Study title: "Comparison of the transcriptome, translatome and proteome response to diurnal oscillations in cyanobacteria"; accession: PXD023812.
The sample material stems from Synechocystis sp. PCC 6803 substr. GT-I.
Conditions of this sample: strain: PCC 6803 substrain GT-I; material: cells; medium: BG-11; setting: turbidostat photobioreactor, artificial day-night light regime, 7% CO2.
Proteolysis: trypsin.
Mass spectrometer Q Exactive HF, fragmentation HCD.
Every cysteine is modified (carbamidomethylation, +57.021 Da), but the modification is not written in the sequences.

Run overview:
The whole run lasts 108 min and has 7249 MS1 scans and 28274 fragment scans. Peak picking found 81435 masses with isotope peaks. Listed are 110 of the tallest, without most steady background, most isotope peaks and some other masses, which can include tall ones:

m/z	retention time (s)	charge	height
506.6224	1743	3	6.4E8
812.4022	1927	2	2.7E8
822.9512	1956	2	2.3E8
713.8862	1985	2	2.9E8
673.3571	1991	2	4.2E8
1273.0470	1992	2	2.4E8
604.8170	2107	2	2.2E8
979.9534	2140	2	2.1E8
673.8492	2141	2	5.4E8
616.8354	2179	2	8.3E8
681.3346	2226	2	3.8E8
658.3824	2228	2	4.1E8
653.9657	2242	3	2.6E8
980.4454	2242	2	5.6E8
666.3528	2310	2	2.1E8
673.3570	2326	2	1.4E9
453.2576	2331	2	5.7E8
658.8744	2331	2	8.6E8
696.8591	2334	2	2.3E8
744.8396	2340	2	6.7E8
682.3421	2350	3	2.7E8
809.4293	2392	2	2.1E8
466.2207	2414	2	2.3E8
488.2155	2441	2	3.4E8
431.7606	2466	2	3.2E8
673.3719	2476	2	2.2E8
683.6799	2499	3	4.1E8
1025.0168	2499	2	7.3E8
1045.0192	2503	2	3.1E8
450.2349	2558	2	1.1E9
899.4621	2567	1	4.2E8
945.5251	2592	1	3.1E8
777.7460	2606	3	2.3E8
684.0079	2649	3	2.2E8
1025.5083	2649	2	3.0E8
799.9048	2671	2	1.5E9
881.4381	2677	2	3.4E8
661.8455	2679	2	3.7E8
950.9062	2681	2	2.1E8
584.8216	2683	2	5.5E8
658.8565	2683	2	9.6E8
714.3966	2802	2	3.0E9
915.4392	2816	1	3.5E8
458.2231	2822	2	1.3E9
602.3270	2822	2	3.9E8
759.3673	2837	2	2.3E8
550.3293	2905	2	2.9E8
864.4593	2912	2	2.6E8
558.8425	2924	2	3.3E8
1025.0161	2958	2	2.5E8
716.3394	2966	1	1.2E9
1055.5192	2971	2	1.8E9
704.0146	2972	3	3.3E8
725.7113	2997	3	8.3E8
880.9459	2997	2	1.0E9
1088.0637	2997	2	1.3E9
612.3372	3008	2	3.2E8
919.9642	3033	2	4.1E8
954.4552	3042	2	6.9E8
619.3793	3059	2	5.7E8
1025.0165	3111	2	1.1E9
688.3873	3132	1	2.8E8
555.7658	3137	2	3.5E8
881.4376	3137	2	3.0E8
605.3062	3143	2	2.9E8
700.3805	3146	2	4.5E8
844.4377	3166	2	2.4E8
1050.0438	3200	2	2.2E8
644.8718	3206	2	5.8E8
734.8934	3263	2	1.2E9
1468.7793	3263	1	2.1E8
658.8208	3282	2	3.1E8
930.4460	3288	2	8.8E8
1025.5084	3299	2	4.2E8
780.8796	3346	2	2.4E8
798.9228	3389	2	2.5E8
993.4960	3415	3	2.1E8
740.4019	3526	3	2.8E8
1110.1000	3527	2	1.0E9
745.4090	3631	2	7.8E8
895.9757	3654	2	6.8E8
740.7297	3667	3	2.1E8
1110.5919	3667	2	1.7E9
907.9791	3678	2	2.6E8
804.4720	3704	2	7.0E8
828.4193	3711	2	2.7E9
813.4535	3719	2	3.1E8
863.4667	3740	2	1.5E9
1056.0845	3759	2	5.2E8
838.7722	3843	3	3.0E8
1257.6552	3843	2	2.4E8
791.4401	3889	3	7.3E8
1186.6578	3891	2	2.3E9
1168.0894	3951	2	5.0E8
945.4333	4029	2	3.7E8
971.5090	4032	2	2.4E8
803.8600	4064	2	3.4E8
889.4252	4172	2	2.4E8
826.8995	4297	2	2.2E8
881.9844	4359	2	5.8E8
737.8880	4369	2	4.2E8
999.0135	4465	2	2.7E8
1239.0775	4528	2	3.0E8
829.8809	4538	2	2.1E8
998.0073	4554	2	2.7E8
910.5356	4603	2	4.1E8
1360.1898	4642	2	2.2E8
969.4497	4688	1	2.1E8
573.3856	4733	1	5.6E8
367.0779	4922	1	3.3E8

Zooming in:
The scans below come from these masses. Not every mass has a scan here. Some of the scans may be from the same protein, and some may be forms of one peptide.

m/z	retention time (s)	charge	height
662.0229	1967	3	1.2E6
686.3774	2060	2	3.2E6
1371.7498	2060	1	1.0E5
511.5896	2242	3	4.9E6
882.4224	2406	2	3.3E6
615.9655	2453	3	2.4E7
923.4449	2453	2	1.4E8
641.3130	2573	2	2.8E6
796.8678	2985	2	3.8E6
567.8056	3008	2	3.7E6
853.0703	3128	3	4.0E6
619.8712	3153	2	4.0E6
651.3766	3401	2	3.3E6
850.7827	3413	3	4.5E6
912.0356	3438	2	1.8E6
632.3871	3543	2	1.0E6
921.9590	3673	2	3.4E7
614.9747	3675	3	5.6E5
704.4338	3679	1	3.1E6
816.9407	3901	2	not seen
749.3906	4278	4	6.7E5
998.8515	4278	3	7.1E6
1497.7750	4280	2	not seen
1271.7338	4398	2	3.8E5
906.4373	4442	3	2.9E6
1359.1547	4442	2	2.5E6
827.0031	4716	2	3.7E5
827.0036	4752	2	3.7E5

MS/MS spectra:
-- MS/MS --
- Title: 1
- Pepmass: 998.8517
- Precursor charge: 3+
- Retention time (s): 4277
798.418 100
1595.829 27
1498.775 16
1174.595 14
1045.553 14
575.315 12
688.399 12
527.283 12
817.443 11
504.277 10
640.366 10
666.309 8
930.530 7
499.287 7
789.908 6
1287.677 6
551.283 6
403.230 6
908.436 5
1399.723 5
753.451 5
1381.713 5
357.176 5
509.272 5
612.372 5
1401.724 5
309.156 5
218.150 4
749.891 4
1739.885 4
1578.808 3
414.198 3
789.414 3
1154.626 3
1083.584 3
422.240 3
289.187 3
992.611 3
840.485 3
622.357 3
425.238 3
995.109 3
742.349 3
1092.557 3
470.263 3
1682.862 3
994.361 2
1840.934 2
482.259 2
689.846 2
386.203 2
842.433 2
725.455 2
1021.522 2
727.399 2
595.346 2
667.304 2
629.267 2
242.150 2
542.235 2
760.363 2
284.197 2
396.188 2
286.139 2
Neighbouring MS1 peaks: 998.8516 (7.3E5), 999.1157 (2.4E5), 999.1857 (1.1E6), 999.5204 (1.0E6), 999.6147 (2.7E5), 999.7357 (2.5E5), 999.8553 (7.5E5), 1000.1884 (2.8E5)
Candidate: GLADGIILSGWATGSPPNLEDLELATNAAK
Confidence in the match: confident, 99%
Source protein: Photosystem I biogenesis protein BtpA (btpA, P72966)
Peak annotations:
y2 +AK	218.150
y3 +A	289.187
y4 +N	403.230
y5 +T	504.277
y6 +A	575.315
y7 +L	688.399
y8 +E	817.443
y9 +L	930.530
y10 +D	1045.553
y11 +E	1174.595
y12 +L	1287.677
y13 +N	1401.724
y14 +P	1498.775
y14^2	749.891
y15 +P	1595.829
y15^2	798.418
y16 +S	1682.862
y17 +G	1739.885
y18 +T	1840.934
b3 +GLA	242.150
b4 +D	357.176
b5 +G	414.198
b6 +I	527.283
b7 +I	640.366
b8 +L	753.451
b9 +S	840.485
b11 +GW	1083.584
b12 +A	1154.626
b15 +TGS	1399.723
y4-NH3	386.203
y15-NH3	1578.808
y15-H2O^2	789.414
y15-NH3^2	789.908
b5-H2O	396.188
b6-H2O	509.272
b7-H2O	622.357
b15-H2O	1381.713
a6	499.287
a7	612.372
a8	725.455
internal GII	284.197
internal DGI	286.139
internal PPN	309.156
internal PPNL	422.240
internal PPNLE	551.283
internal PPNLED	666.309

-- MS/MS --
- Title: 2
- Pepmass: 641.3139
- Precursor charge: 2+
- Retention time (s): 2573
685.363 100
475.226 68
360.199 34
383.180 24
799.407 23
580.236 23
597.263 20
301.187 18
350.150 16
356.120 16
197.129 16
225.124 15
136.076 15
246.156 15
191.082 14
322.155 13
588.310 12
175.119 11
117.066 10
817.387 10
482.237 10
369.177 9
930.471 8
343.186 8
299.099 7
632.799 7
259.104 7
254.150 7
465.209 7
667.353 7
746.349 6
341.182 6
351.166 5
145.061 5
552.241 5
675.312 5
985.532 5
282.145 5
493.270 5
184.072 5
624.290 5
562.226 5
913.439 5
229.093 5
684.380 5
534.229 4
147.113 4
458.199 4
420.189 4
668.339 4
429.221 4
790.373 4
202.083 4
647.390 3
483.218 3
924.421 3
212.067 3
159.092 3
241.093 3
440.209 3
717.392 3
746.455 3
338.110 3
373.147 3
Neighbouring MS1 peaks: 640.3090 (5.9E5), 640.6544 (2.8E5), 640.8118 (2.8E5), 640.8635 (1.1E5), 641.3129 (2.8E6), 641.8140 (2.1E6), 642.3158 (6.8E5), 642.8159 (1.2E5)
Candidate: YWLAAGGMEPGK as its M+2 isotope
Confidence in the match: probable, 90%
Source protein: Nitrate/nitrite binding protein NrtA (nrtA, P73452)
Peak annotations:
y1 +K	147.113
y3 +PG	301.187
y7	675.312
y8 +A	746.349
y9 +A	817.387
y10 +L	930.471
b2 +YW	350.150
y10-NH3	913.439
a2	322.155
Imm-Y	136.076
Imm-W	159.092

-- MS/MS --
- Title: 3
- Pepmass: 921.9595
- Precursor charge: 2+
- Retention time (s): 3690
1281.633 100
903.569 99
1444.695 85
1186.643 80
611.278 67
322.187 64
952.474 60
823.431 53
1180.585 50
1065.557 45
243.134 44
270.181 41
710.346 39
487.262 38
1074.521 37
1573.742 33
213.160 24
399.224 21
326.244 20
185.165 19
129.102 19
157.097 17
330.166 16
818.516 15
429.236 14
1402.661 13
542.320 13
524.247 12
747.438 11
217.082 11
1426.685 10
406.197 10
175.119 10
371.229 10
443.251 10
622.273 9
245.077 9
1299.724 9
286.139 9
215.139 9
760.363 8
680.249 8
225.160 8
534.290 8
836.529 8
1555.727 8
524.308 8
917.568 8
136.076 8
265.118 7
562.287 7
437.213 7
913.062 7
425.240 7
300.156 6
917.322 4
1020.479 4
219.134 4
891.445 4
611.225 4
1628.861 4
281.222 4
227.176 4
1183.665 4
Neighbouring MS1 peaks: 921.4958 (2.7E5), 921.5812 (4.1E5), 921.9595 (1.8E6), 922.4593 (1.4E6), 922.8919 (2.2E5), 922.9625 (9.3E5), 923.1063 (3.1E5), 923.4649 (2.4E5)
Candidate: GVLEYTDLELVSSDFR
Confidence in the match: confident, 99%
Source protein: Glyceraldehyde-3-phosphate dehydrogenase 2 (gap2, P80505)
Peak annotations:
y1 +R	175.119
y2 +F	322.187
y3 +D	437.213
y4 +S	524.247
y5 +S	611.278
y6 +V	710.346
y7 +L	823.431
y8 +E	952.474
y9 +L	1065.557
y10 +D	1180.585
y11 +T	1281.633
y12 +Y	1444.695
y13 +E	1573.742
b2 +GV	157.097
b3 +L	270.181
b4 +E	399.224
b5 +Y	562.287
b8 +TDL	891.445
b9 +E	1020.479
y12-H2O	1426.685
y13-H2O	1555.727
a2	129.102
a4	371.229
a5	534.290
internal LE-CO	215.139
internal TD	217.082
internal LE	243.134
internal YT	265.118
internal TDL	330.166
internal LEY	406.197
Imm-Y	136.076
Further peaks fit a co-eluting peptide: VISELLPNLDSGLTTLR, charge 2, m/z 921.02; its peaks: b2 213.160, b4 429.236, b5 542.320, y7 747.438, y11 1186.643, y12 1299.724

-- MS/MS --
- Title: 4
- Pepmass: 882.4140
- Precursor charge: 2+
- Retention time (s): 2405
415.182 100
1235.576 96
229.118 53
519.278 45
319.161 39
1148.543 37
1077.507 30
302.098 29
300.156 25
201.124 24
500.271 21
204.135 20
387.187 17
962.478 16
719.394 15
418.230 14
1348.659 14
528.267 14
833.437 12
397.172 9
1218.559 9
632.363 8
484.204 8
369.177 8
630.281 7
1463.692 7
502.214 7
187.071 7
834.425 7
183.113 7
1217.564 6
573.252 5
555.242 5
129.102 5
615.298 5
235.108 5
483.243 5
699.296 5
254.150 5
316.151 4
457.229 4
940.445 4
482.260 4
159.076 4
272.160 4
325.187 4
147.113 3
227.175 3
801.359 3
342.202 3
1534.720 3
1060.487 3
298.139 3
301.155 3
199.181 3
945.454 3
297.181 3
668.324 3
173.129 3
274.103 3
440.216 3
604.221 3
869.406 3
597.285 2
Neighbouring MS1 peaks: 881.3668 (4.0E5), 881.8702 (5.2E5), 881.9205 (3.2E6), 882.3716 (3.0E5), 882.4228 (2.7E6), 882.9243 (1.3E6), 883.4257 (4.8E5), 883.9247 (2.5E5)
Candidate: LDADISADENSITVN(+0.98)GK as its M+1 isotope
Confidence in the match: probable, 90%
Source protein: Glyceraldehyde-3-phosphate dehydrogenase 2 (gap2, P80505)
Peak annotations:
y1 +K	147.113
y2 +G	204.135
y3 +N(+0.98)	319.161
y4 +V	418.230
y5 +T	519.278
y6 +I	632.363
y7 +S	719.394
y8 +N	833.437
y9 +E	962.478
y10 +D	1077.507
y11 +A	1148.543
y12 +S	1235.576
y13 +I	1348.659
y14 +D	1463.692
y15 +A	1534.720
b2 +LD	229.118
b3 +A	300.156
b4 +D	415.182
b5 +I	528.267
b6 +S	615.298
b8 +AD	801.359
y1-H2O	129.102
y9-NH3	945.454
y10-NH3	1060.487
y12-H2O	1217.564
y12-NH3	1218.559
b4-H2O	397.172
b6-H2O	597.285
b7-H2O	668.324
a2	201.124
a3	272.160
a4	387.187
a5	500.271
internal SA	159.076
internal DA	187.071
internal SAD	274.103
internal DIS-H2O	298.139
internal DAD	302.098
internal DIS	316.151

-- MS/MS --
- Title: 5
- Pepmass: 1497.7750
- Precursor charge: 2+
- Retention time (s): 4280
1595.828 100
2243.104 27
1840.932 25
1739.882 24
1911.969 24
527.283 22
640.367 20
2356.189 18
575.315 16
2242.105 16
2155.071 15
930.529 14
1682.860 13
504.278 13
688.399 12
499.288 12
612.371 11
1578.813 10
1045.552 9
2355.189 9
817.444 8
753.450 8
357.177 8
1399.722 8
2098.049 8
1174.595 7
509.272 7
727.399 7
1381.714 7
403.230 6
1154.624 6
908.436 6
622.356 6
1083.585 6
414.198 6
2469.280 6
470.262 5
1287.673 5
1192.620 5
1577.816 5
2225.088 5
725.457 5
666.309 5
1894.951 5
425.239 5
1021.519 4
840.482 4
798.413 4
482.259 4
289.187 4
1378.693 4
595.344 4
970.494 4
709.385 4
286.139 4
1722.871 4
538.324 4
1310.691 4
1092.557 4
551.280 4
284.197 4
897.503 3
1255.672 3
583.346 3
The same neutral mass as scan 1, in a different charge state and at about the same time. Shared peaks include that scan's y10, y11, y12, y15, y15^2, y16, y17 and y18.
Candidate: GLADGIILSGWATGSPPNLEDLELATNAAK
Confidence in the match: confident, 99%
Source protein: Photosystem I biogenesis protein BtpA (btpA, P72966)
Peak annotations:
y3 +AAK	289.187
y4 +N	403.230
y5 +T	504.278
y6 +A	575.315
y7 +L	688.399
y8 +E	817.444
y9 +L	930.529
y10 +D	1045.552
y11 +E	1174.595
y12 +L	1287.673
y15 +PPN	1595.828
y15^2	798.413
y16 +S	1682.860
y17 +G	1739.882
y18 +T	1840.932
y19 +A	1911.969
y20 +W	2098.049
y21 +G	2155.071
y22 +S	2242.105
y23 +L	2355.189
b4	357.177
b5 +G	414.198
b6 +I	527.283
b7 +I	640.367
b8 +L	753.450
b9 +S	840.482
b10 +G	897.503
b11 +W	1083.585
b12 +A	1154.624
b13 +T	1255.672
b15 +GS	1399.722
y15-H2O	1577.816
y15-NH3	1578.813
y19-NH3	1894.951
y22-NH3	2225.088
y26-H2O^2	1310.691
b6-H2O	509.272
b7-H2O	622.356
b15-H2O	1381.714
a6	499.288
a7	612.371
a8	725.457
internal GII	284.197
internal DGI	286.139
internal PPNLE	551.280
internal PPNLED	666.309
y22 13C	2243.104
y23 13C	2356.189

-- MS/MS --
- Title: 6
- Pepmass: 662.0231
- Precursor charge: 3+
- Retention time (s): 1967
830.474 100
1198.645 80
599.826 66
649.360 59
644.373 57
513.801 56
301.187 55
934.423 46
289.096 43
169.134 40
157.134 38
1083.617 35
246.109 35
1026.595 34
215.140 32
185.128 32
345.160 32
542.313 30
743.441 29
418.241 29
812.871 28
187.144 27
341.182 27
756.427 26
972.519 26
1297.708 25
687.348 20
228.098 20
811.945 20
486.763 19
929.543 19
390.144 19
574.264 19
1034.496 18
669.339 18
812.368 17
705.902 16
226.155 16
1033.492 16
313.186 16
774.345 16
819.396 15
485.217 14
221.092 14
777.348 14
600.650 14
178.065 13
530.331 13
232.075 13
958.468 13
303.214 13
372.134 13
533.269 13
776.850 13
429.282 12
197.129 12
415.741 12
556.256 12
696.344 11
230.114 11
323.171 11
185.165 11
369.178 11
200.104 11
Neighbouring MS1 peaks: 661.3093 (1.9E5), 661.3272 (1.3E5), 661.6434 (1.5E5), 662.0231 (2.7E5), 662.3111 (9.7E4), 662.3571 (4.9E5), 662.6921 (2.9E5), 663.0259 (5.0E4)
Candidate: LACQTLVN(+0.98)GPVSVNTKPKG
Confidence in the match: confident, 99%
Source protein: Hydrogenase component (ssl3044, P74283)
Peak annotations:
y3 +PKG	301.187
y4 +K	429.282
y5 +T	530.331
y6 +N	644.373
y7 +V	743.441
y8 +S	830.474
y8^2	415.741
y9 +V	929.543
y10 +P	1026.595
y10^2	513.801
y11 +G	1083.617
y11^2	542.313
y12 +N(+0.98)	1198.645
y12^2	599.826
y13 +V	1297.708
y13^2	649.360
y14^2 +L	705.902
y15^2 +T	756.427
y17^3 +CQ	600.650
b2 +LA	185.128
b3 +C	345.160
b5 +QT	574.264
b6 +L	687.348
b9 +VN(+0.98)G	958.468
y16-NH3^2	811.945
b5-H2O	556.256
b6-H2O	669.339
a2	157.134
internal PV-CO	169.134
internal TL-CO	187.144
internal PV	197.129
internal TL	215.140
internal KP	226.155
internal QT	230.114
internal AC	232.075
internal CQ	289.096
internal GPVS	341.182
internal VN(+0.98)GP	369.178
internal CQT-H2O	372.134
internal CQT	390.144

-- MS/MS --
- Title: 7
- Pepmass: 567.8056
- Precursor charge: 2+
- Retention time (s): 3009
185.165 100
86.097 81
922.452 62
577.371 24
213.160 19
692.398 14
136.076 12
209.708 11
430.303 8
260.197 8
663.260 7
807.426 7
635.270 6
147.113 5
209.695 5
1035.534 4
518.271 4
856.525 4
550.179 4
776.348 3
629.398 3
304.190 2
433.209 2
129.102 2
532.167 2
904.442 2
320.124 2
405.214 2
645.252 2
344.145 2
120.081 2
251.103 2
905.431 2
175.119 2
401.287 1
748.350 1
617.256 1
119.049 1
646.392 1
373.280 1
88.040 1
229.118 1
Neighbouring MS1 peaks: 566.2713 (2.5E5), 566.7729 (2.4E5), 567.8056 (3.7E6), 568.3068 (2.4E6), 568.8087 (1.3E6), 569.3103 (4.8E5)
Candidate: VIN(+0.98)DN(+0.98)FGIIK
Confidence in the match: confident, 99%
Source protein: Glyceraldehyde-3-phosphate dehydrogenase 2 (gap2, P80505)
Peak annotations:
y1 +K	147.113
y2 +I	260.197
y3 +I	373.280
y4 +G	430.303
y5 +F	577.371
y6 +N(+0.98)	692.398
y7 +D	807.426
y8 +N(+0.98)	922.452
y9 +I	1035.534
y9^2	518.271
b2 +VI	213.160
y1-H2O	129.102
y8-H2O	904.442
y8-NH3	905.431
a2	185.165
internal IN(+0.98)	229.118
internal N(+0.98)FG	320.124
internal IN(+0.98)D	344.145
internal N(+0.98)FGI	433.209
Imm-L/I	86.097
Imm-D	88.040
Imm-F	120.081

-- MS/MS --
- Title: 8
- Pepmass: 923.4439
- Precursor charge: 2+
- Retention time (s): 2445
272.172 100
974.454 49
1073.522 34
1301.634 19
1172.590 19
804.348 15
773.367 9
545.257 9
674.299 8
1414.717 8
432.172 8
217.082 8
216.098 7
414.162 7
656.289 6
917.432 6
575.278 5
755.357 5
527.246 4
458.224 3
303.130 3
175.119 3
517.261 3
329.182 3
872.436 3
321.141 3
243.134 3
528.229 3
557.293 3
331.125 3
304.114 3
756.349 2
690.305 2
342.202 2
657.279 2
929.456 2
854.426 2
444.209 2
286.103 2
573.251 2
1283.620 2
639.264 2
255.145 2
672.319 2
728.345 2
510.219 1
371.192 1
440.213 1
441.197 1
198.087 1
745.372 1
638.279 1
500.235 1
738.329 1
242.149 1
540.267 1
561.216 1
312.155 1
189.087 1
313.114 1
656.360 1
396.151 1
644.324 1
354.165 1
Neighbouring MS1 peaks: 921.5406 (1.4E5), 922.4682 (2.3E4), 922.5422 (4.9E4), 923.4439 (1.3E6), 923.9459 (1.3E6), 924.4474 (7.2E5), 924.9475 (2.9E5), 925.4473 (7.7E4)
Candidate: TDSQLEVVGINDTSDPR
Confidence in the match: confident, 99%
Source protein: Glyceraldehyde-3-phosphate dehydrogenase 2 (gap2, P80505)
Peak annotations:
y1 +R	175.119
y2 +P	272.172
y5 +TSD	575.278
y6 +D	690.305
y7 +N	804.348
y8 +I	917.432
y9 +G	974.454
y10 +V	1073.522
y11 +V	1172.590
y12 +E	1301.634
y13 +L	1414.717
b2 +TD	217.082
b3 +S	304.114
b4 +Q	432.172
b5 +L	545.257
b6 +E	674.299
b7 +V	773.367
b8 +V	872.436
b9 +G	929.456
y2-NH3	255.145
y12-H2O	1283.620
b3-H2O	286.103
b4-H2O	414.162
b5-H2O	527.246
b5-NH3	528.229
b6-H2O	656.289
b6-NH3	657.279
b7-H2O	755.357
b8-H2O	854.426
a2	189.087
a5	517.261
a7	745.372
internal SQ-H2O	198.087
internal SQ	216.098
internal QL	242.149
internal LE	243.134
internal DSQ-H2O	313.114
internal SQL	329.182
internal DSQ	331.125
internal LEV	342.202
internal QLE	371.192
internal DSQL	444.209
internal SQLE	458.224

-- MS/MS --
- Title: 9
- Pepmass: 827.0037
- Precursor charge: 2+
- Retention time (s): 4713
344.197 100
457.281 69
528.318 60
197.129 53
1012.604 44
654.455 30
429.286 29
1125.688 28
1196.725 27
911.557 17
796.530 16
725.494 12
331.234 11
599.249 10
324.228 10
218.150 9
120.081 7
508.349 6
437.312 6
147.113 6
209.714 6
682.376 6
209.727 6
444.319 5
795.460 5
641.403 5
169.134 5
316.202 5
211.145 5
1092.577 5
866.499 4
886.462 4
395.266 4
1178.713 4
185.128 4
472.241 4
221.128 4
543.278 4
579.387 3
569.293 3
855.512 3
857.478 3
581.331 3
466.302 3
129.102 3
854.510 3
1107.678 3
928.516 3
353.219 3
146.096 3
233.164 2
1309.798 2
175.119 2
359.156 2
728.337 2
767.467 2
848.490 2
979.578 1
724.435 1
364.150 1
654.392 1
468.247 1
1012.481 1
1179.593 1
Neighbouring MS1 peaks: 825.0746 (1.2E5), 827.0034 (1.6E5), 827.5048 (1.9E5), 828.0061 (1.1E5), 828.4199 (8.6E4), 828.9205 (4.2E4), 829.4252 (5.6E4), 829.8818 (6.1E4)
Candidate: (+26.02)-LGFIALTDAAPLIIAK
Confidence in the match: probable, 90%
Source protein: Nitrate/nitrite binding protein NrtA (nrtA, P73452)
Peak annotations:
y1 +K	147.113
y2 +A	218.150
y3 +I	331.234
y4 +I	444.319
y6 +PL	654.455
y7 +A	725.494
y8 +A	796.530
y9 +D	911.557
y10 +T	1012.604
y11 +L	1125.688
y12 +A	1196.725
y13 +I	1309.798
b2 +(+26.02)-LG	197.129
b3 +F	344.197
b4 +I	457.281
b5 +A	528.318
b6 +L	641.403
b8 +TD	857.478
b9 +A	928.516
y1-H2O	129.102
y11-H2O	1107.678
y12-H2O	1178.713
b7-H2O	724.435
a2	169.134
a3	316.202
a4	429.286
internal IA	185.128
internal PL	211.145
internal PLI	324.228
internal AAPL	353.219
internal TDAA	359.156
internal APLI	395.266
internal PLII	437.312
internal PLIIA	508.349
Imm-F	120.081

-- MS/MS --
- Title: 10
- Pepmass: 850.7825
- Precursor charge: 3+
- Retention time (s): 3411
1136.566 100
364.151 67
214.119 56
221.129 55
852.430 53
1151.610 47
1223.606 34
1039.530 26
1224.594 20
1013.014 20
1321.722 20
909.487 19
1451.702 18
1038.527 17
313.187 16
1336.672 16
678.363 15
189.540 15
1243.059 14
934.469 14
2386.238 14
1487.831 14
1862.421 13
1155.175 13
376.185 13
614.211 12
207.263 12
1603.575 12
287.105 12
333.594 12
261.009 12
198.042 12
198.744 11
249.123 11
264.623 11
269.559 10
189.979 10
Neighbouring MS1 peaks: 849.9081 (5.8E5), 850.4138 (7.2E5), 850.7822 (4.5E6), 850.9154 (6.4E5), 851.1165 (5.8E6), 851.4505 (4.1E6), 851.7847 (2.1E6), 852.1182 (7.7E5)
Candidate: VNVLTGVMATDQGLIEGNAHELLR
Confidence in the match: probable, 90%
Source protein: Photosystem I biogenesis protein BtpA (btpA, P72966)
Peak annotations:
y8	909.487
y9 +E	1038.527
y10 +I	1151.610
y12 +GL	1321.722
y17^2	934.469
b2 +VN	214.119
b3 +V	313.187

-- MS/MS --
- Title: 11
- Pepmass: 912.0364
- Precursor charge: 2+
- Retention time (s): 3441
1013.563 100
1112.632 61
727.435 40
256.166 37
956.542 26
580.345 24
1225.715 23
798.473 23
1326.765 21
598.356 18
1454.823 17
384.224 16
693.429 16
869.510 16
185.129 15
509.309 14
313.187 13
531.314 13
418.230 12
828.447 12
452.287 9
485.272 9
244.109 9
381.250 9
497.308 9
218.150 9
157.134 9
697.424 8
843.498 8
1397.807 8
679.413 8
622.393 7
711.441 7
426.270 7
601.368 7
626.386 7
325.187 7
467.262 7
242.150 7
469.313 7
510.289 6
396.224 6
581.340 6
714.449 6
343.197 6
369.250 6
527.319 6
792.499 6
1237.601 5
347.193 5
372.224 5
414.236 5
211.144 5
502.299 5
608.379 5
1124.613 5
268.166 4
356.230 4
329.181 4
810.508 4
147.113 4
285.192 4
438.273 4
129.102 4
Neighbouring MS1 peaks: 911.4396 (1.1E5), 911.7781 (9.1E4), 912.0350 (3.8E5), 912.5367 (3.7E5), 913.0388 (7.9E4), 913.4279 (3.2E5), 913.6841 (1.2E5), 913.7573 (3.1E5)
Candidate: AIALGATLVGSAAPVLAEAK
Confidence in the match: confident, 99%
Source protein: Isopentenyl-diphosphate delta-isomerase (fni, P74287)
Peak annotations:
y1 +K	147.113
y2 +A	218.150
y3 +E	347.193
y4 +A	418.230
y5 +L	531.314
y7 +PV	727.435
y8 +A	798.473
y9 +A	869.510
y10 +S	956.542
y11 +G	1013.563
y12 +V	1112.632
y13 +L	1225.715
y14 +T	1326.765
y15 +A	1397.807
y16 +G	1454.823
b2 +AI	185.129
b3 +A	256.166
b4 +L	369.250
b5 +G	426.270
b6 +A	497.308
b7 +T	598.356
b8 +L	711.441
b9 +V	810.508
y1-H2O	129.102
y3-H2O	329.181
b7-H2O	580.345
b8-H2O	693.429
b9-H2O	792.499
a2	157.134
a6	469.313
internal ALG	242.150
internal APV	268.166
internal ALGA	313.187
internal LGAT	343.197
internal APVL	381.250
internal PVLAE	510.289

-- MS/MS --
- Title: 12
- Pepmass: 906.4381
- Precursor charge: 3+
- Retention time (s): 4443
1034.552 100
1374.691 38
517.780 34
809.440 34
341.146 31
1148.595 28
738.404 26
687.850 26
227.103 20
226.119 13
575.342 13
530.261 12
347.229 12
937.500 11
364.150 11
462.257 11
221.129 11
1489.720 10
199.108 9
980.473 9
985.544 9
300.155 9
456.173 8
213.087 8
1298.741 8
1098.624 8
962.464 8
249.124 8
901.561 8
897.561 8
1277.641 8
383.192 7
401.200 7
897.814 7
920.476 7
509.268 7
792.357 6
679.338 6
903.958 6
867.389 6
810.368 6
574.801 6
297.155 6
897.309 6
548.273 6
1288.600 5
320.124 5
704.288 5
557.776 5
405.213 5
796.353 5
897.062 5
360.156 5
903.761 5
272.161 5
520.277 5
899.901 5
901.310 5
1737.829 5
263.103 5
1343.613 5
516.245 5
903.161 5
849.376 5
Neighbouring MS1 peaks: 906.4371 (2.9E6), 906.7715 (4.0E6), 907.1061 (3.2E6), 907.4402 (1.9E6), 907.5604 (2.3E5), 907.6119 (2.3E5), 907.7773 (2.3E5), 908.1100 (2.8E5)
Candidate: GIETFFDGITFDPENPQAYLDSLK
Confidence in the match: confident, 99%
Source protein: Nitrate/nitrite binding protein NrtA (nrtA, P73452)
Peak annotations:
y3 +SLK	347.229
y4 +D	462.257
y5 +L	575.342
y6 +Y	738.404
y7 +A	809.440
y8 +Q	937.500
y9 +P	1034.552
y9^2	517.780
y10 +N	1148.595
y10^2	574.801
y11 +E	1277.641
y12 +P	1374.691
y12^2	687.850
y13 +D	1489.720
y15 +TF	1737.829
b3 +GIE	300.155
b4 +T	401.200
b5 +F	548.273
b7 +FD	810.368
b8 +G	867.389
b9 +I	980.473
b12 +TFD	1343.613
y8-NH3	920.476
y9-NH3^2	509.268
y12-NH3^2	679.338
b4-H2O	383.192
b5-H2O	530.261
b7-H2O	792.357
b8-H2O	849.376
b9-H2O	962.464
a3	272.161
a5	520.277
internal PE-CO	199.108
internal DP	213.087
internal TF-CO	221.129
internal PQ	226.119
internal PE	227.103
internal TF	249.124
internal FD	263.103
internal PQA	297.155
internal FDG	320.124
internal PEN	341.146
internal FDP	360.156
internal TFD	364.150
internal DPEN	456.173

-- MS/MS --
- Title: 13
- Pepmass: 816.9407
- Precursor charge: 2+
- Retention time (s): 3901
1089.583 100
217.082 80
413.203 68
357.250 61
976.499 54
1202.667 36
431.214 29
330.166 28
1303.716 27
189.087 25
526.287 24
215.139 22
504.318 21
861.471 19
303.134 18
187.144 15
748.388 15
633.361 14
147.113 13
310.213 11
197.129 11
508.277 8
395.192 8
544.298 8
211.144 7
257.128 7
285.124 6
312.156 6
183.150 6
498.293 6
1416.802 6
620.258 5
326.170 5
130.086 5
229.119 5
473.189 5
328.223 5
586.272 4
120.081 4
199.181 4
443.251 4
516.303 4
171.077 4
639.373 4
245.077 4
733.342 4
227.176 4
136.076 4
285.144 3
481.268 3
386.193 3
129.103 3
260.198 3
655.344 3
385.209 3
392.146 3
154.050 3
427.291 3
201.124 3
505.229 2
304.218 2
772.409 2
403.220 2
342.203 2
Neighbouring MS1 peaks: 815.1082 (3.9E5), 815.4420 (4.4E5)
Candidate: SELTILDIDEFPIK
Confidence in the match: confident, 99%
Source protein: Rubisco operon transcriptional regulator (rbcR, P73862)
Peak annotations:
y1 +K	147.113
y2 +I	260.198
y3 +P	357.250
y4 +F	504.318
y5 +E	633.361
y6 +D	748.388
y7 +I	861.471
y8 +D	976.499
y9 +L	1089.583
y10 +I	1202.667
y11 +T	1303.716
y12 +L	1416.802
b2 +SE	217.082
b3 +L	330.166
b4 +T	431.214
b5 +I	544.298
b7 +LD	772.409
y1-H2O	129.103
y1-NH3	130.086
b3-H2O	312.156
b4-H2O	413.203
b5-H2O	526.287
b6-H2O	639.373
a2	189.087
a4	403.220
a5	516.303
internal PI-CO	183.150
internal LT-CO	187.144
internal LT-H2O	197.129
internal IL-CO	199.181
internal LD-CO	201.124
internal PI	211.144
internal LT	215.139
internal IL	227.176
internal LD	229.119
internal DE	245.077
internal LTI-H2O	310.213
internal LTI	328.223
internal ILD	342.203
internal DEF	392.146
internal TILD	443.251
internal DIDE	473.189
internal IDEF	505.229
Imm-F	120.081

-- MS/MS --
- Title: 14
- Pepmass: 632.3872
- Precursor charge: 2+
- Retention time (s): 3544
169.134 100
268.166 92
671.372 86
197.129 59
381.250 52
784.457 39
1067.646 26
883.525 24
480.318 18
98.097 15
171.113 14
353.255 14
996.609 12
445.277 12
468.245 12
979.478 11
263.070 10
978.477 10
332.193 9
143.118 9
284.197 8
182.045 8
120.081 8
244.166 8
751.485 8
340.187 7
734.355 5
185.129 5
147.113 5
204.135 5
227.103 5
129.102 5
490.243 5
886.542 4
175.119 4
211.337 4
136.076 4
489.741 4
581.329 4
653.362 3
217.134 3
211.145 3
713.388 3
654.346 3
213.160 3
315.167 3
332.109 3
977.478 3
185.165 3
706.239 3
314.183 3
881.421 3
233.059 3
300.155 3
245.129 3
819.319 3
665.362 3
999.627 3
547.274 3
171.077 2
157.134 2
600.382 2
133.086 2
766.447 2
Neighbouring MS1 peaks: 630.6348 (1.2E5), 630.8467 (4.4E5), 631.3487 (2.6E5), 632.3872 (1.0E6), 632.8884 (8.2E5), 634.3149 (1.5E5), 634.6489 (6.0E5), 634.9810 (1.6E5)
Candidate: (+26.02)-AVALVIPELQGK
Confidence in the match: probable, 90%
Source protein: Glyceraldehyde-3-phosphate dehydrogenase 2 (gap2, P80505)
Peak annotations:
y1 +K	147.113
y2 +G	204.135
y3 +Q	332.193
y4 +L	445.277
y6 +PE	671.372
y7 +I	784.457
y8 +V	883.525
y9 +L	996.609
y10 +A	1067.646
b2 +(+26.02)-AV	197.129
b3 +A	268.166
b4 +L	381.250
b5 +V	480.318
y1-H2O	129.102
y3-H2O	314.183
y3-NH3	315.167
y6-H2O	653.362
y6-NH3	654.346
y7-H2O	766.447
a2	169.134
a4	353.255
internal VA-CO	143.118
internal AL-CO	157.134
internal VA	171.113
internal AL	185.129
internal LV-CO	185.165
internal IP	211.145
internal LV	213.160
internal PE	227.103
internal VAL	284.197
internal IPE	340.187
internal PELQ	468.245

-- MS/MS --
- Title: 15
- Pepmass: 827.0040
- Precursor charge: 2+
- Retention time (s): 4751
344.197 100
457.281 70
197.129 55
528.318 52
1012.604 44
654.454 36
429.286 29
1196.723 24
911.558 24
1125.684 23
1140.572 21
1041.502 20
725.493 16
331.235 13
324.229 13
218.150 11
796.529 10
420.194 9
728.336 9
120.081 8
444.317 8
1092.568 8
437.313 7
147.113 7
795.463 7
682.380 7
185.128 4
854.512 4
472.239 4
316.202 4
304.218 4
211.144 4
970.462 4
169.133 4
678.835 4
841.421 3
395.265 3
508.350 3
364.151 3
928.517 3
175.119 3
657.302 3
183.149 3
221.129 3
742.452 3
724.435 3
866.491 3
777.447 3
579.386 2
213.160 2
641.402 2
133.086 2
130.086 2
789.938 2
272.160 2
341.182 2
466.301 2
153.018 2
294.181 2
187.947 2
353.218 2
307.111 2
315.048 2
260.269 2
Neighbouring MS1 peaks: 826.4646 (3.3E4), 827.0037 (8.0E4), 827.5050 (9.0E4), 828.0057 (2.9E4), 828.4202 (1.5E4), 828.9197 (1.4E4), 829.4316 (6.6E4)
The same precursor as scan 9. The peaks in common include scan 9's y4, y6, y7, y8, y9, y10, y11 and y12.
Candidate: (+26.02)-LGFIALTDAAPLIIAK
Confidence in the match: probable, 90%
Source protein: Nitrate/nitrite binding protein NrtA (nrtA, P73452)
Peak annotations:
y1 +K	147.113
y2 +A	218.150
y3 +I	331.235
y4 +I	444.317
y6 +PL	654.454
y7 +A	725.493
y8 +A	796.529
y9 +D	911.558
y10 +T	1012.604
y11 +L	1125.684
y12 +A	1196.723
b2 +(+26.02)-LG	197.129
b3 +F	344.197
b4 +I	457.281
b5 +A	528.318
b6 +L	641.402
b7 +T	742.452
b9 +DA	928.517
y1-NH3	130.086
b7-H2O	724.435
a2	169.133
a3	316.202
a4	429.286
internal PL-CO	183.149
internal IA	185.128
internal PL	211.144
internal PLI	324.229
internal AAPL	353.218
internal APLI	395.265
internal PLII	437.313
internal PLIIA	508.350
Imm-F	120.081

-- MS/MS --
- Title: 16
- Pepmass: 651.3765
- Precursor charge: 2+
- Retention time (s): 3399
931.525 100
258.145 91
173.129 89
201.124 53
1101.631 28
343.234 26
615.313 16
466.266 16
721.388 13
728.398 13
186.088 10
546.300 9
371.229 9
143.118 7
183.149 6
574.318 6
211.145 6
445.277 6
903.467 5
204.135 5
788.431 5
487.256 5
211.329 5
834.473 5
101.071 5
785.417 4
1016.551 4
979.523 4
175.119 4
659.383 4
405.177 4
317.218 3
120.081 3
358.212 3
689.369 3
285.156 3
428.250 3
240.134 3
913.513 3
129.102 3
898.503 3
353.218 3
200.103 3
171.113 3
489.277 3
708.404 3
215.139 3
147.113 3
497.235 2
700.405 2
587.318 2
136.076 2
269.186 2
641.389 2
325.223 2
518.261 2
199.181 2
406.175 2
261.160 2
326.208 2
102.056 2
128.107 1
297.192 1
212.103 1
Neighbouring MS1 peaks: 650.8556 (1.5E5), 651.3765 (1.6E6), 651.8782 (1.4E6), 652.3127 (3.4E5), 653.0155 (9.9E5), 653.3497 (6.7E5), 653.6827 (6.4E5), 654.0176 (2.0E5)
Candidate: TVGLPLFEQIGK
Confidence in the match: confident, 99%
Source protein: Rubisco operon transcriptional regulator (rbcR, P73862)
Peak annotations:
y1 +K	147.113
y2 +G	204.135
y3 +I	317.218
y4 +Q	445.277
y5 +E	574.318
y6 +F	721.388
y7 +L	834.473
y8 +P	931.525
y8^2	466.266
y10 +GL	1101.631
b2 +TV	201.124
b3 +G	258.145
b4 +L	371.229
y1-H2O	129.102
y4-NH3	428.250
y8-H2O	913.513
b3-H2O	240.134
b4-H2O	353.218
a2	173.129
a4	343.234
internal GL-CO	143.118
internal GL	171.113
internal LP-CO	183.149
internal LP	211.145
internal LF	261.160
internal PLF	358.212
internal FEQ	405.177
internal PLFE	487.256
internal LFEQ	518.261
internal PLFEQ	615.313
internal PLFEQI	728.398
Imm-Q	101.071
Imm-E	102.056
Imm-F	120.081
Further peaks fit a co-eluting peptide: ANVLDVSQLWR, charge 2, m/z 650.85; its peaks: y1 175.119, b2 186.088, b3 285.156, y5 689.369, y7 903.467, y8 1016.551

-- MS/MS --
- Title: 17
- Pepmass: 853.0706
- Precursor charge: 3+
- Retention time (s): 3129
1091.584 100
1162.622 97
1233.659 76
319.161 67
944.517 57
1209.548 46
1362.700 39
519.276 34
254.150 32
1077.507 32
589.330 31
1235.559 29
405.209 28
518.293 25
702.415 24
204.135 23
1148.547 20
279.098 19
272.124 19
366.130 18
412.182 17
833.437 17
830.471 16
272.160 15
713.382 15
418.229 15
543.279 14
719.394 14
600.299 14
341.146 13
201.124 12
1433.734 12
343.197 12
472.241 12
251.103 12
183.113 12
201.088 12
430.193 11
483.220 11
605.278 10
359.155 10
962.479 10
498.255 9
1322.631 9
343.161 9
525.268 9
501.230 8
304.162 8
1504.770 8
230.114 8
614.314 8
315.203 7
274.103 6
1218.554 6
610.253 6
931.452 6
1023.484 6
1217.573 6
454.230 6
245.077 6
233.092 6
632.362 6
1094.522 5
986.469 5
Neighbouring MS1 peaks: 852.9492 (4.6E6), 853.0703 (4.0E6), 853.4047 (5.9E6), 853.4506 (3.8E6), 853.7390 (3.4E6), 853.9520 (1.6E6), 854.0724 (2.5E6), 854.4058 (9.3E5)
Candidate: YDSMLGKLDADISADENSITVN(+0.98)GK
Confidence in the match: confident, 99%
Source protein: Glyceraldehyde-3-phosphate dehydrogenase 2 (gap2, P80505)
Peak annotations:
y2 +GK	204.135
y3 +N(+0.98)	319.161
y4 +V	418.229
y5 +T	519.276
y6 +I	632.362
y7 +S	719.394
y8 +N	833.437
y9 +E	962.479
y10 +D	1077.507
y11 +A	1148.547
b2 +YD	279.098
b3 +S	366.130
b5 +ML	610.253
b9	1023.484
b10 +A	1094.522
b11 +D	1209.548
b11^2	605.278
b12 +I	1322.631
y12-H2O	1217.573
y12-NH3	1218.554
a2	251.103
internal ISA-H2O	254.150
internal VN(+0.98)G	272.124
internal ISA	272.160
internal SAD	274.103

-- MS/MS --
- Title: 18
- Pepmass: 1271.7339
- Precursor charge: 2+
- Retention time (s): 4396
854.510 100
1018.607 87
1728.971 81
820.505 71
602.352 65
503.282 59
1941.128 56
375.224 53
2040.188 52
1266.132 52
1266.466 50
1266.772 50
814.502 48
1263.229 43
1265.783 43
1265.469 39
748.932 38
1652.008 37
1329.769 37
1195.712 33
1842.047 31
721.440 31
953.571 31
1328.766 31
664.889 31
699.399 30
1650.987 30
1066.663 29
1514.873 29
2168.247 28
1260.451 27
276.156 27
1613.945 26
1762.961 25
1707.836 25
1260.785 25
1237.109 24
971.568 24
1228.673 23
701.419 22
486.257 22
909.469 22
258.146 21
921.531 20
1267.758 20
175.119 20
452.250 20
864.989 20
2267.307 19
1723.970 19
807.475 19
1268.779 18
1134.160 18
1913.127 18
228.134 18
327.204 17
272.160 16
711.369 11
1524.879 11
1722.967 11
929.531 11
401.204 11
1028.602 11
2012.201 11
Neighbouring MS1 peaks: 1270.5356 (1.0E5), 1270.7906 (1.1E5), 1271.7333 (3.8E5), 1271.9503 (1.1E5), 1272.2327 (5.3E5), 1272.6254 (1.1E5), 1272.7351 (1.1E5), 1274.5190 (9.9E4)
Candidate: LN(-17.03)GIALRVPTPNVSVVDLVVQVEK
Confidence in the match: unlikely, 30%
Source protein: Glyceraldehyde-3-phosphate dehydrogenase 2 (gap2, P80505), if the peptide is right
Peak annotations:
y2 +EK	276.156
y3 +V	375.224
y4 +Q	503.282
y5 +V	602.352
y6 +V	701.419
y7 +L	814.502
y8 +D	929.531
y9 +V	1028.602
y14	1524.879
y16 +PT	1722.967
b5	452.250
b7 +LR	721.440
b8 +V	820.505
b10 +PT	1018.607
b13 +PNV	1328.766
b13^2	664.889
b15 +SV	1514.873
b16 +V	1613.945
b16^2	807.475
b17 +D	1728.971
b17^2	864.989
b18 +L	1842.047
b18^2	921.531
b19 +V	1941.128
b20 +V	2040.188
b21 +Q	2168.247
b22 +V	2267.307
b22^2	1134.160
y2-H2O	258.146
y4-NH3	486.257
b14-H2O^2	699.399
b15-H2O^2	748.932
a19	1913.127
a20	2012.201
precursor-NH3^2	1263.229
internal VQ	228.134
internal VVQ	327.204
internal SVVD	401.204
b13 13C	1329.769
y16 13C	1723.970

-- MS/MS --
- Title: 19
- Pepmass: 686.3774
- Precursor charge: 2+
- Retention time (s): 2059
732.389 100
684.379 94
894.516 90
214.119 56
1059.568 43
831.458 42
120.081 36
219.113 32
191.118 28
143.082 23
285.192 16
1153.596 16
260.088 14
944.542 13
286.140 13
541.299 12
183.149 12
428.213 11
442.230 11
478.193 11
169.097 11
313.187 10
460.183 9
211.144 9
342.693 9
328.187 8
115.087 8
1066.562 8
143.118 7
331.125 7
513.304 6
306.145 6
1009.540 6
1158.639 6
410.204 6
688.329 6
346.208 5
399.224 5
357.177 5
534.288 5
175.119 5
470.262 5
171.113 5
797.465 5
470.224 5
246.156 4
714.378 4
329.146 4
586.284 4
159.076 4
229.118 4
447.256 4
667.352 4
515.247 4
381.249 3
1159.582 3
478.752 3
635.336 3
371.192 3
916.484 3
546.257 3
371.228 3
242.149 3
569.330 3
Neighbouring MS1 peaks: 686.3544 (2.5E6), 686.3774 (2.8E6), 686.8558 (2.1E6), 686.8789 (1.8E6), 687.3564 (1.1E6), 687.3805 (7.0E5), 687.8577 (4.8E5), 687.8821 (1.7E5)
Candidate: AAAVN(+0.98)IVPTSTGAAK
Confidence in the match: confident, 99%
Source protein: Glyceraldehyde-3-phosphate dehydrogenase 2 (gap2, P80505)
Peak annotations:
y4	346.208
y5 +T	447.256
y6 +S	534.288
y7 +T	635.336
y8 +P	732.389
y9 +V	831.458
y10 +I	944.542
y11 +N(+0.98)	1059.568
y12 +V	1158.639
b2 +AA	143.082
b3 +A	214.119
b4 +V	313.187
b5 +N(+0.98)	428.213
b6 +I	541.299
y8-H2O	714.378
b5-H2O	410.204
a2	115.087
a4	285.192
a6	513.304
internal AV-CO	143.118
internal TG	159.076
internal AV	171.113
internal N(+0.98)I	229.118
internal AAV	242.149
internal AVN(+0.98)	286.140
internal VN(+0.98)I	328.187
internal AAVN(+0.98)	357.177
internal AVN(+0.98)I	399.224
internal PTSTGA	515.247

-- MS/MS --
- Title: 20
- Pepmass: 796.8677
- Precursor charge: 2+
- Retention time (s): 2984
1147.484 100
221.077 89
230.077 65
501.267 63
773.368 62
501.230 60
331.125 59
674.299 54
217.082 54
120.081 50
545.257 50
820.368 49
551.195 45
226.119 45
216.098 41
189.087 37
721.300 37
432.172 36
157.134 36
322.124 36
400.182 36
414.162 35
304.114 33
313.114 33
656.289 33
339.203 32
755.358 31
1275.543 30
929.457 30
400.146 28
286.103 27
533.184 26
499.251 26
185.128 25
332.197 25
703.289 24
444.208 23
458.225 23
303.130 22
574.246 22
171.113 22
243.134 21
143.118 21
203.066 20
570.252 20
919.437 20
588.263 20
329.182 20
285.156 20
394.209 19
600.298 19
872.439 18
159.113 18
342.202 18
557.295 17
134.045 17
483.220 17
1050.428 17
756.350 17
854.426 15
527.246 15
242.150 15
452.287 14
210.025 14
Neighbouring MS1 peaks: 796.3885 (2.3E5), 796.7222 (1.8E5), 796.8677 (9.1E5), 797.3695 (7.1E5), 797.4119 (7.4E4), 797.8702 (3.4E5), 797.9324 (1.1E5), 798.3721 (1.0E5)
Compared with scan 8, the neutral mass is about 253.15 Da lighter. Shared peaks include scan 8's b2, b3, b4, b5, b6, b7, b8 and b9. Shifted by that mass: scan 8's y5 to 322.124 (y3 here), y7 to 551.195 (y5 here), y9 to 721.300 (y7 here), y10 to 820.368 (y8 here), y11 to 919.437 (y9 here).
Candidate: TDSQLEVVGINDTSD
Confidence in the match: confident, 99%
Source protein: Glyceraldehyde-3-phosphate dehydrogenase 2 (gap2, P80505)
Peak annotations:
y1 +D	134.045
y2 +S	221.077
y3 +T	322.124
y5 +ND	551.195
y7 +GI	721.300
y8 +V	820.368
y9 +V	919.437
b2 +TD	217.082
b3 +S	304.114
b4 +Q	432.172
b5 +L	545.257
b6 +E	674.299
b7 +V	773.368
b8 +V	872.439
b9 +G	929.457
y2-H2O	203.066
y5-H2O	533.184
y7-H2O	703.289
b3-H2O	286.103
b4-H2O	414.162
b5-H2O	527.246
b6-H2O	656.289
b7-H2O	755.358
b8-H2O	854.426
a2	189.087
internal GI-CO	143.118
internal GI	171.113
internal SQ	216.098
internal ND	230.077
internal QL	242.150
internal LE	243.134
internal GIN	285.156
internal DSQ-H2O	313.114
internal SQL	329.182
internal DSQ	331.125
internal LEV	342.202
internal GIND	400.182
internal DSQL	444.208
internal SQLE	458.225

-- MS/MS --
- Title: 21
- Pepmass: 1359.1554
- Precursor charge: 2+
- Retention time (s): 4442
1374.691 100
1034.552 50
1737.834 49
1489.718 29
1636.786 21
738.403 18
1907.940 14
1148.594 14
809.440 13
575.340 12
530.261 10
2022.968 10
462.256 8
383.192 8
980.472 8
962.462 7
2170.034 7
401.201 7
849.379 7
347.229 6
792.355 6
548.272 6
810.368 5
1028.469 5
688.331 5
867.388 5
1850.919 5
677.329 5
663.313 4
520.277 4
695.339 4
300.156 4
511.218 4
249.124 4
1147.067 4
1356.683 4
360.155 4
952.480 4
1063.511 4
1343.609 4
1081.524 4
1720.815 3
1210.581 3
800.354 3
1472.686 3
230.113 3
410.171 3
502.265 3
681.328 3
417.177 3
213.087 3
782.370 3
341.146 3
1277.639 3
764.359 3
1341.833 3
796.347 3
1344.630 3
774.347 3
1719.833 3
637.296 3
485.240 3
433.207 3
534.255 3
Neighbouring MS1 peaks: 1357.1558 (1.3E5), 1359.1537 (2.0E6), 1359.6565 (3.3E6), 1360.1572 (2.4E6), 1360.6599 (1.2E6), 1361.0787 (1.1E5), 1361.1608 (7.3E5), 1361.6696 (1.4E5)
The same neutral mass as scan 12, in a different charge state and at about the same time. The peaks in common include scan 12's y6, y7, y9, y10, y11, y12, y13 and y15.
Candidate: GIETFFDGITFDPENPQAYLDSLK
Confidence in the match: confident, 99%
Source protein: Nitrate/nitrite binding protein NrtA (nrtA, P73452)
Peak annotations:
y3 +SLK	347.229
y4 +D	462.256
y5 +L	575.340
y6 +Y	738.403
y7 +A	809.440
y9 +PQ	1034.552
y10 +N	1148.594
y11 +E	1277.639
y12 +P	1374.691
y13 +D	1489.718
y14 +F	1636.786
y15 +T	1737.834
y16 +I	1850.919
y17 +G	1907.940
y18 +D	2022.968
y19 +F	2170.034
b3 +GIE	300.156
b4 +T	401.201
b5 +F	548.272
b6 +F	695.339
b7 +D	810.368
b8 +G	867.388
b9 +I	980.472
b10 +T	1081.524
b12 +FD	1343.609
y12-H2O	1356.683
y13-NH3	1472.686
y15-H2O	1719.833
y15-NH3	1720.815
b4-H2O	383.192
b5-H2O	530.261
b6-H2O	677.329
b7-H2O	792.355
b8-H2O	849.379
b9-H2O	962.462
b10-H2O	1063.511
b11-H2O	1210.581
a5	520.277
a7	782.370
a9	952.480
internal DP	213.087
internal TF	249.124
internal PEN	341.146
internal FDP	360.155
internal FFD	410.171
internal FDGI	433.207
internal TFFD	511.218
internal PENPQA	637.296
internal PQAYLD	688.331

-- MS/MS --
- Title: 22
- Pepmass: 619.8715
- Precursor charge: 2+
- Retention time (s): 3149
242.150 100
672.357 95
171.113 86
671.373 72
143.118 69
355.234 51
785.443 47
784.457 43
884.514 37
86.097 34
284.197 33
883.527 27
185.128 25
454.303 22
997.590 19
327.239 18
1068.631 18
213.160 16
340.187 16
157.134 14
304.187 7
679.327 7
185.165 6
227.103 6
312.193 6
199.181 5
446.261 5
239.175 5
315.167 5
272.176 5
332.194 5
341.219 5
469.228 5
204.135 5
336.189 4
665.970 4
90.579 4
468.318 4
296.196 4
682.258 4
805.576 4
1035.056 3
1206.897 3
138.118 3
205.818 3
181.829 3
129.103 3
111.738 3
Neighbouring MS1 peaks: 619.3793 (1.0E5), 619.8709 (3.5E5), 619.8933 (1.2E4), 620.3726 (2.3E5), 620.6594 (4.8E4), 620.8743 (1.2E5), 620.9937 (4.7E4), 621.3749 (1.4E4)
Candidate: AVALVIPELQ(+0.98)GK
Confidence in the match: possible, 50%
Source protein: Glyceraldehyde-3-phosphate dehydrogenase 2 (gap2, P80505), if the peptide is right
Peak annotations:
y2 +GK	204.135
y4 +LQ(+0.98)	446.261
y6 +PE	672.357
y7 +I	785.443
y8 +V	884.514
y9 +L	997.590
y10 +A	1068.631
b2 +AV	171.113
b3 +A	242.150
b4 +L	355.234
b5 +V	454.303
y1-H2O	129.103
y3-H2O	315.167
a2	143.118
a4	327.239
internal AL-CO	157.134
internal AL	185.128
internal LV-CO	185.165
internal LV	213.160
internal PE	227.103
internal VAL	284.197
internal IPE	340.187
internal PELQ(+0.98)	469.228
Imm-L/I	86.097

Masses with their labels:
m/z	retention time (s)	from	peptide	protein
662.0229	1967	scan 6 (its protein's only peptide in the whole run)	LACQTLVN(+0.98)GPVSVNTKPKG	Hydrogenase component (P74283) (rests on one peptide)
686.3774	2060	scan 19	AAAVN(+0.98)IVPTSTGAAK	gap2
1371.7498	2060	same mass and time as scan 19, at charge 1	AAAVN(+0.98)IVPTSTGAAK	gap2
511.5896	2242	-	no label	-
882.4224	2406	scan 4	LDADISADENSITVN(+0.98)GK as its M+1 isotope	gap2
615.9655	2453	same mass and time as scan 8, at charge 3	TDSQLEVVGINDTSDPR	gap2
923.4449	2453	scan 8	TDSQLEVVGINDTSDPR	gap2
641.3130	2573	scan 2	YWLAAGGMEPGK as its M+2 isotope	nrtA
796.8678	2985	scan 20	TDSQLEVVGINDTSD	gap2
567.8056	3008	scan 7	VIN(+0.98)DN(+0.98)FGIIK	gap2
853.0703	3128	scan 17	YDSMLGKLDADISADENSITVN(+0.98)GK	gap2
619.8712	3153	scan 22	AVALVIPELQ(+0.98)GK (uncertain)	gap2, if the peptide is right
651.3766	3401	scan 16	TVGLPLFEQIGK	rbcR
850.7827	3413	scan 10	VNVLTGVMATDQGLIEGNAHELLR	btpA
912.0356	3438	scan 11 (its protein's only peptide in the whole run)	AIALGATLVGSAAPVLAEAK	fni (rests on one peptide)
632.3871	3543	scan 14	(+26.02)-AVALVIPELQGK	gap2
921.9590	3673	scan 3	GVLEYTDLELVSSDFR	gap2
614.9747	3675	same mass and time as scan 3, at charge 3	GVLEYTDLELVSSDFR	gap2
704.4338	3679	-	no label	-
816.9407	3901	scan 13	SELTILDIDEFPIK	rbcR
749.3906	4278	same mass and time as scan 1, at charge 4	GLADGIILSGWATGSPPNLEDLELATNAAK	btpA
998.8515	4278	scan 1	GLADGIILSGWATGSPPNLEDLELATNAAK	btpA
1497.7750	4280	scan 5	GLADGIILSGWATGSPPNLEDLELATNAAK	btpA
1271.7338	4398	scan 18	LN(-17.03)GIALRVPTPNVSVVDLVVQVEK (only a guess)	gap2, if the peptide is right
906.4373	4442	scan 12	GIETFFDGITFDPENPQAYLDSLK	nrtA
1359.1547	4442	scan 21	GIETFFDGITFDPENPQAYLDSLK	nrtA
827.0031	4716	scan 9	(+26.02)-LGFIALTDAAPLIIAK	nrtA
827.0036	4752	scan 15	(+26.02)-LGFIALTDAAPLIIAK	nrtA

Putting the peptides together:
- Scans 1, 5 and 10: 2 peptides of Photosystem I biogenesis protein BtpA (btpA, P72966). These scans cover residues 118-141 and 180-209 of its 287 residues.
- Scans 2, 9, 12, 15 and 21: 3 peptides of Nitrate/nitrite binding protein NrtA (nrtA, P73452). These scans cover residues 66-81, 202-213 and 417-440 of its 446 residues.
- Scans 3, 4, 7, 8, 14, 17, 19 and 20: 8 peptides of Glyceraldehyde-3-phosphate dehydrogenase 2 (gap2, P80505). These scans cover residues 24-40, 48-71, 165-174, 202-228 and 273-288 of its 337 residues. Scans 18 and 22 may belong here too.
- Scans 13 and 16: 2 peptides of Rubisco operon transcriptional regulator (rbcR, P73862). These scans cover residues 44-55 and 253-266 of its 316 residues.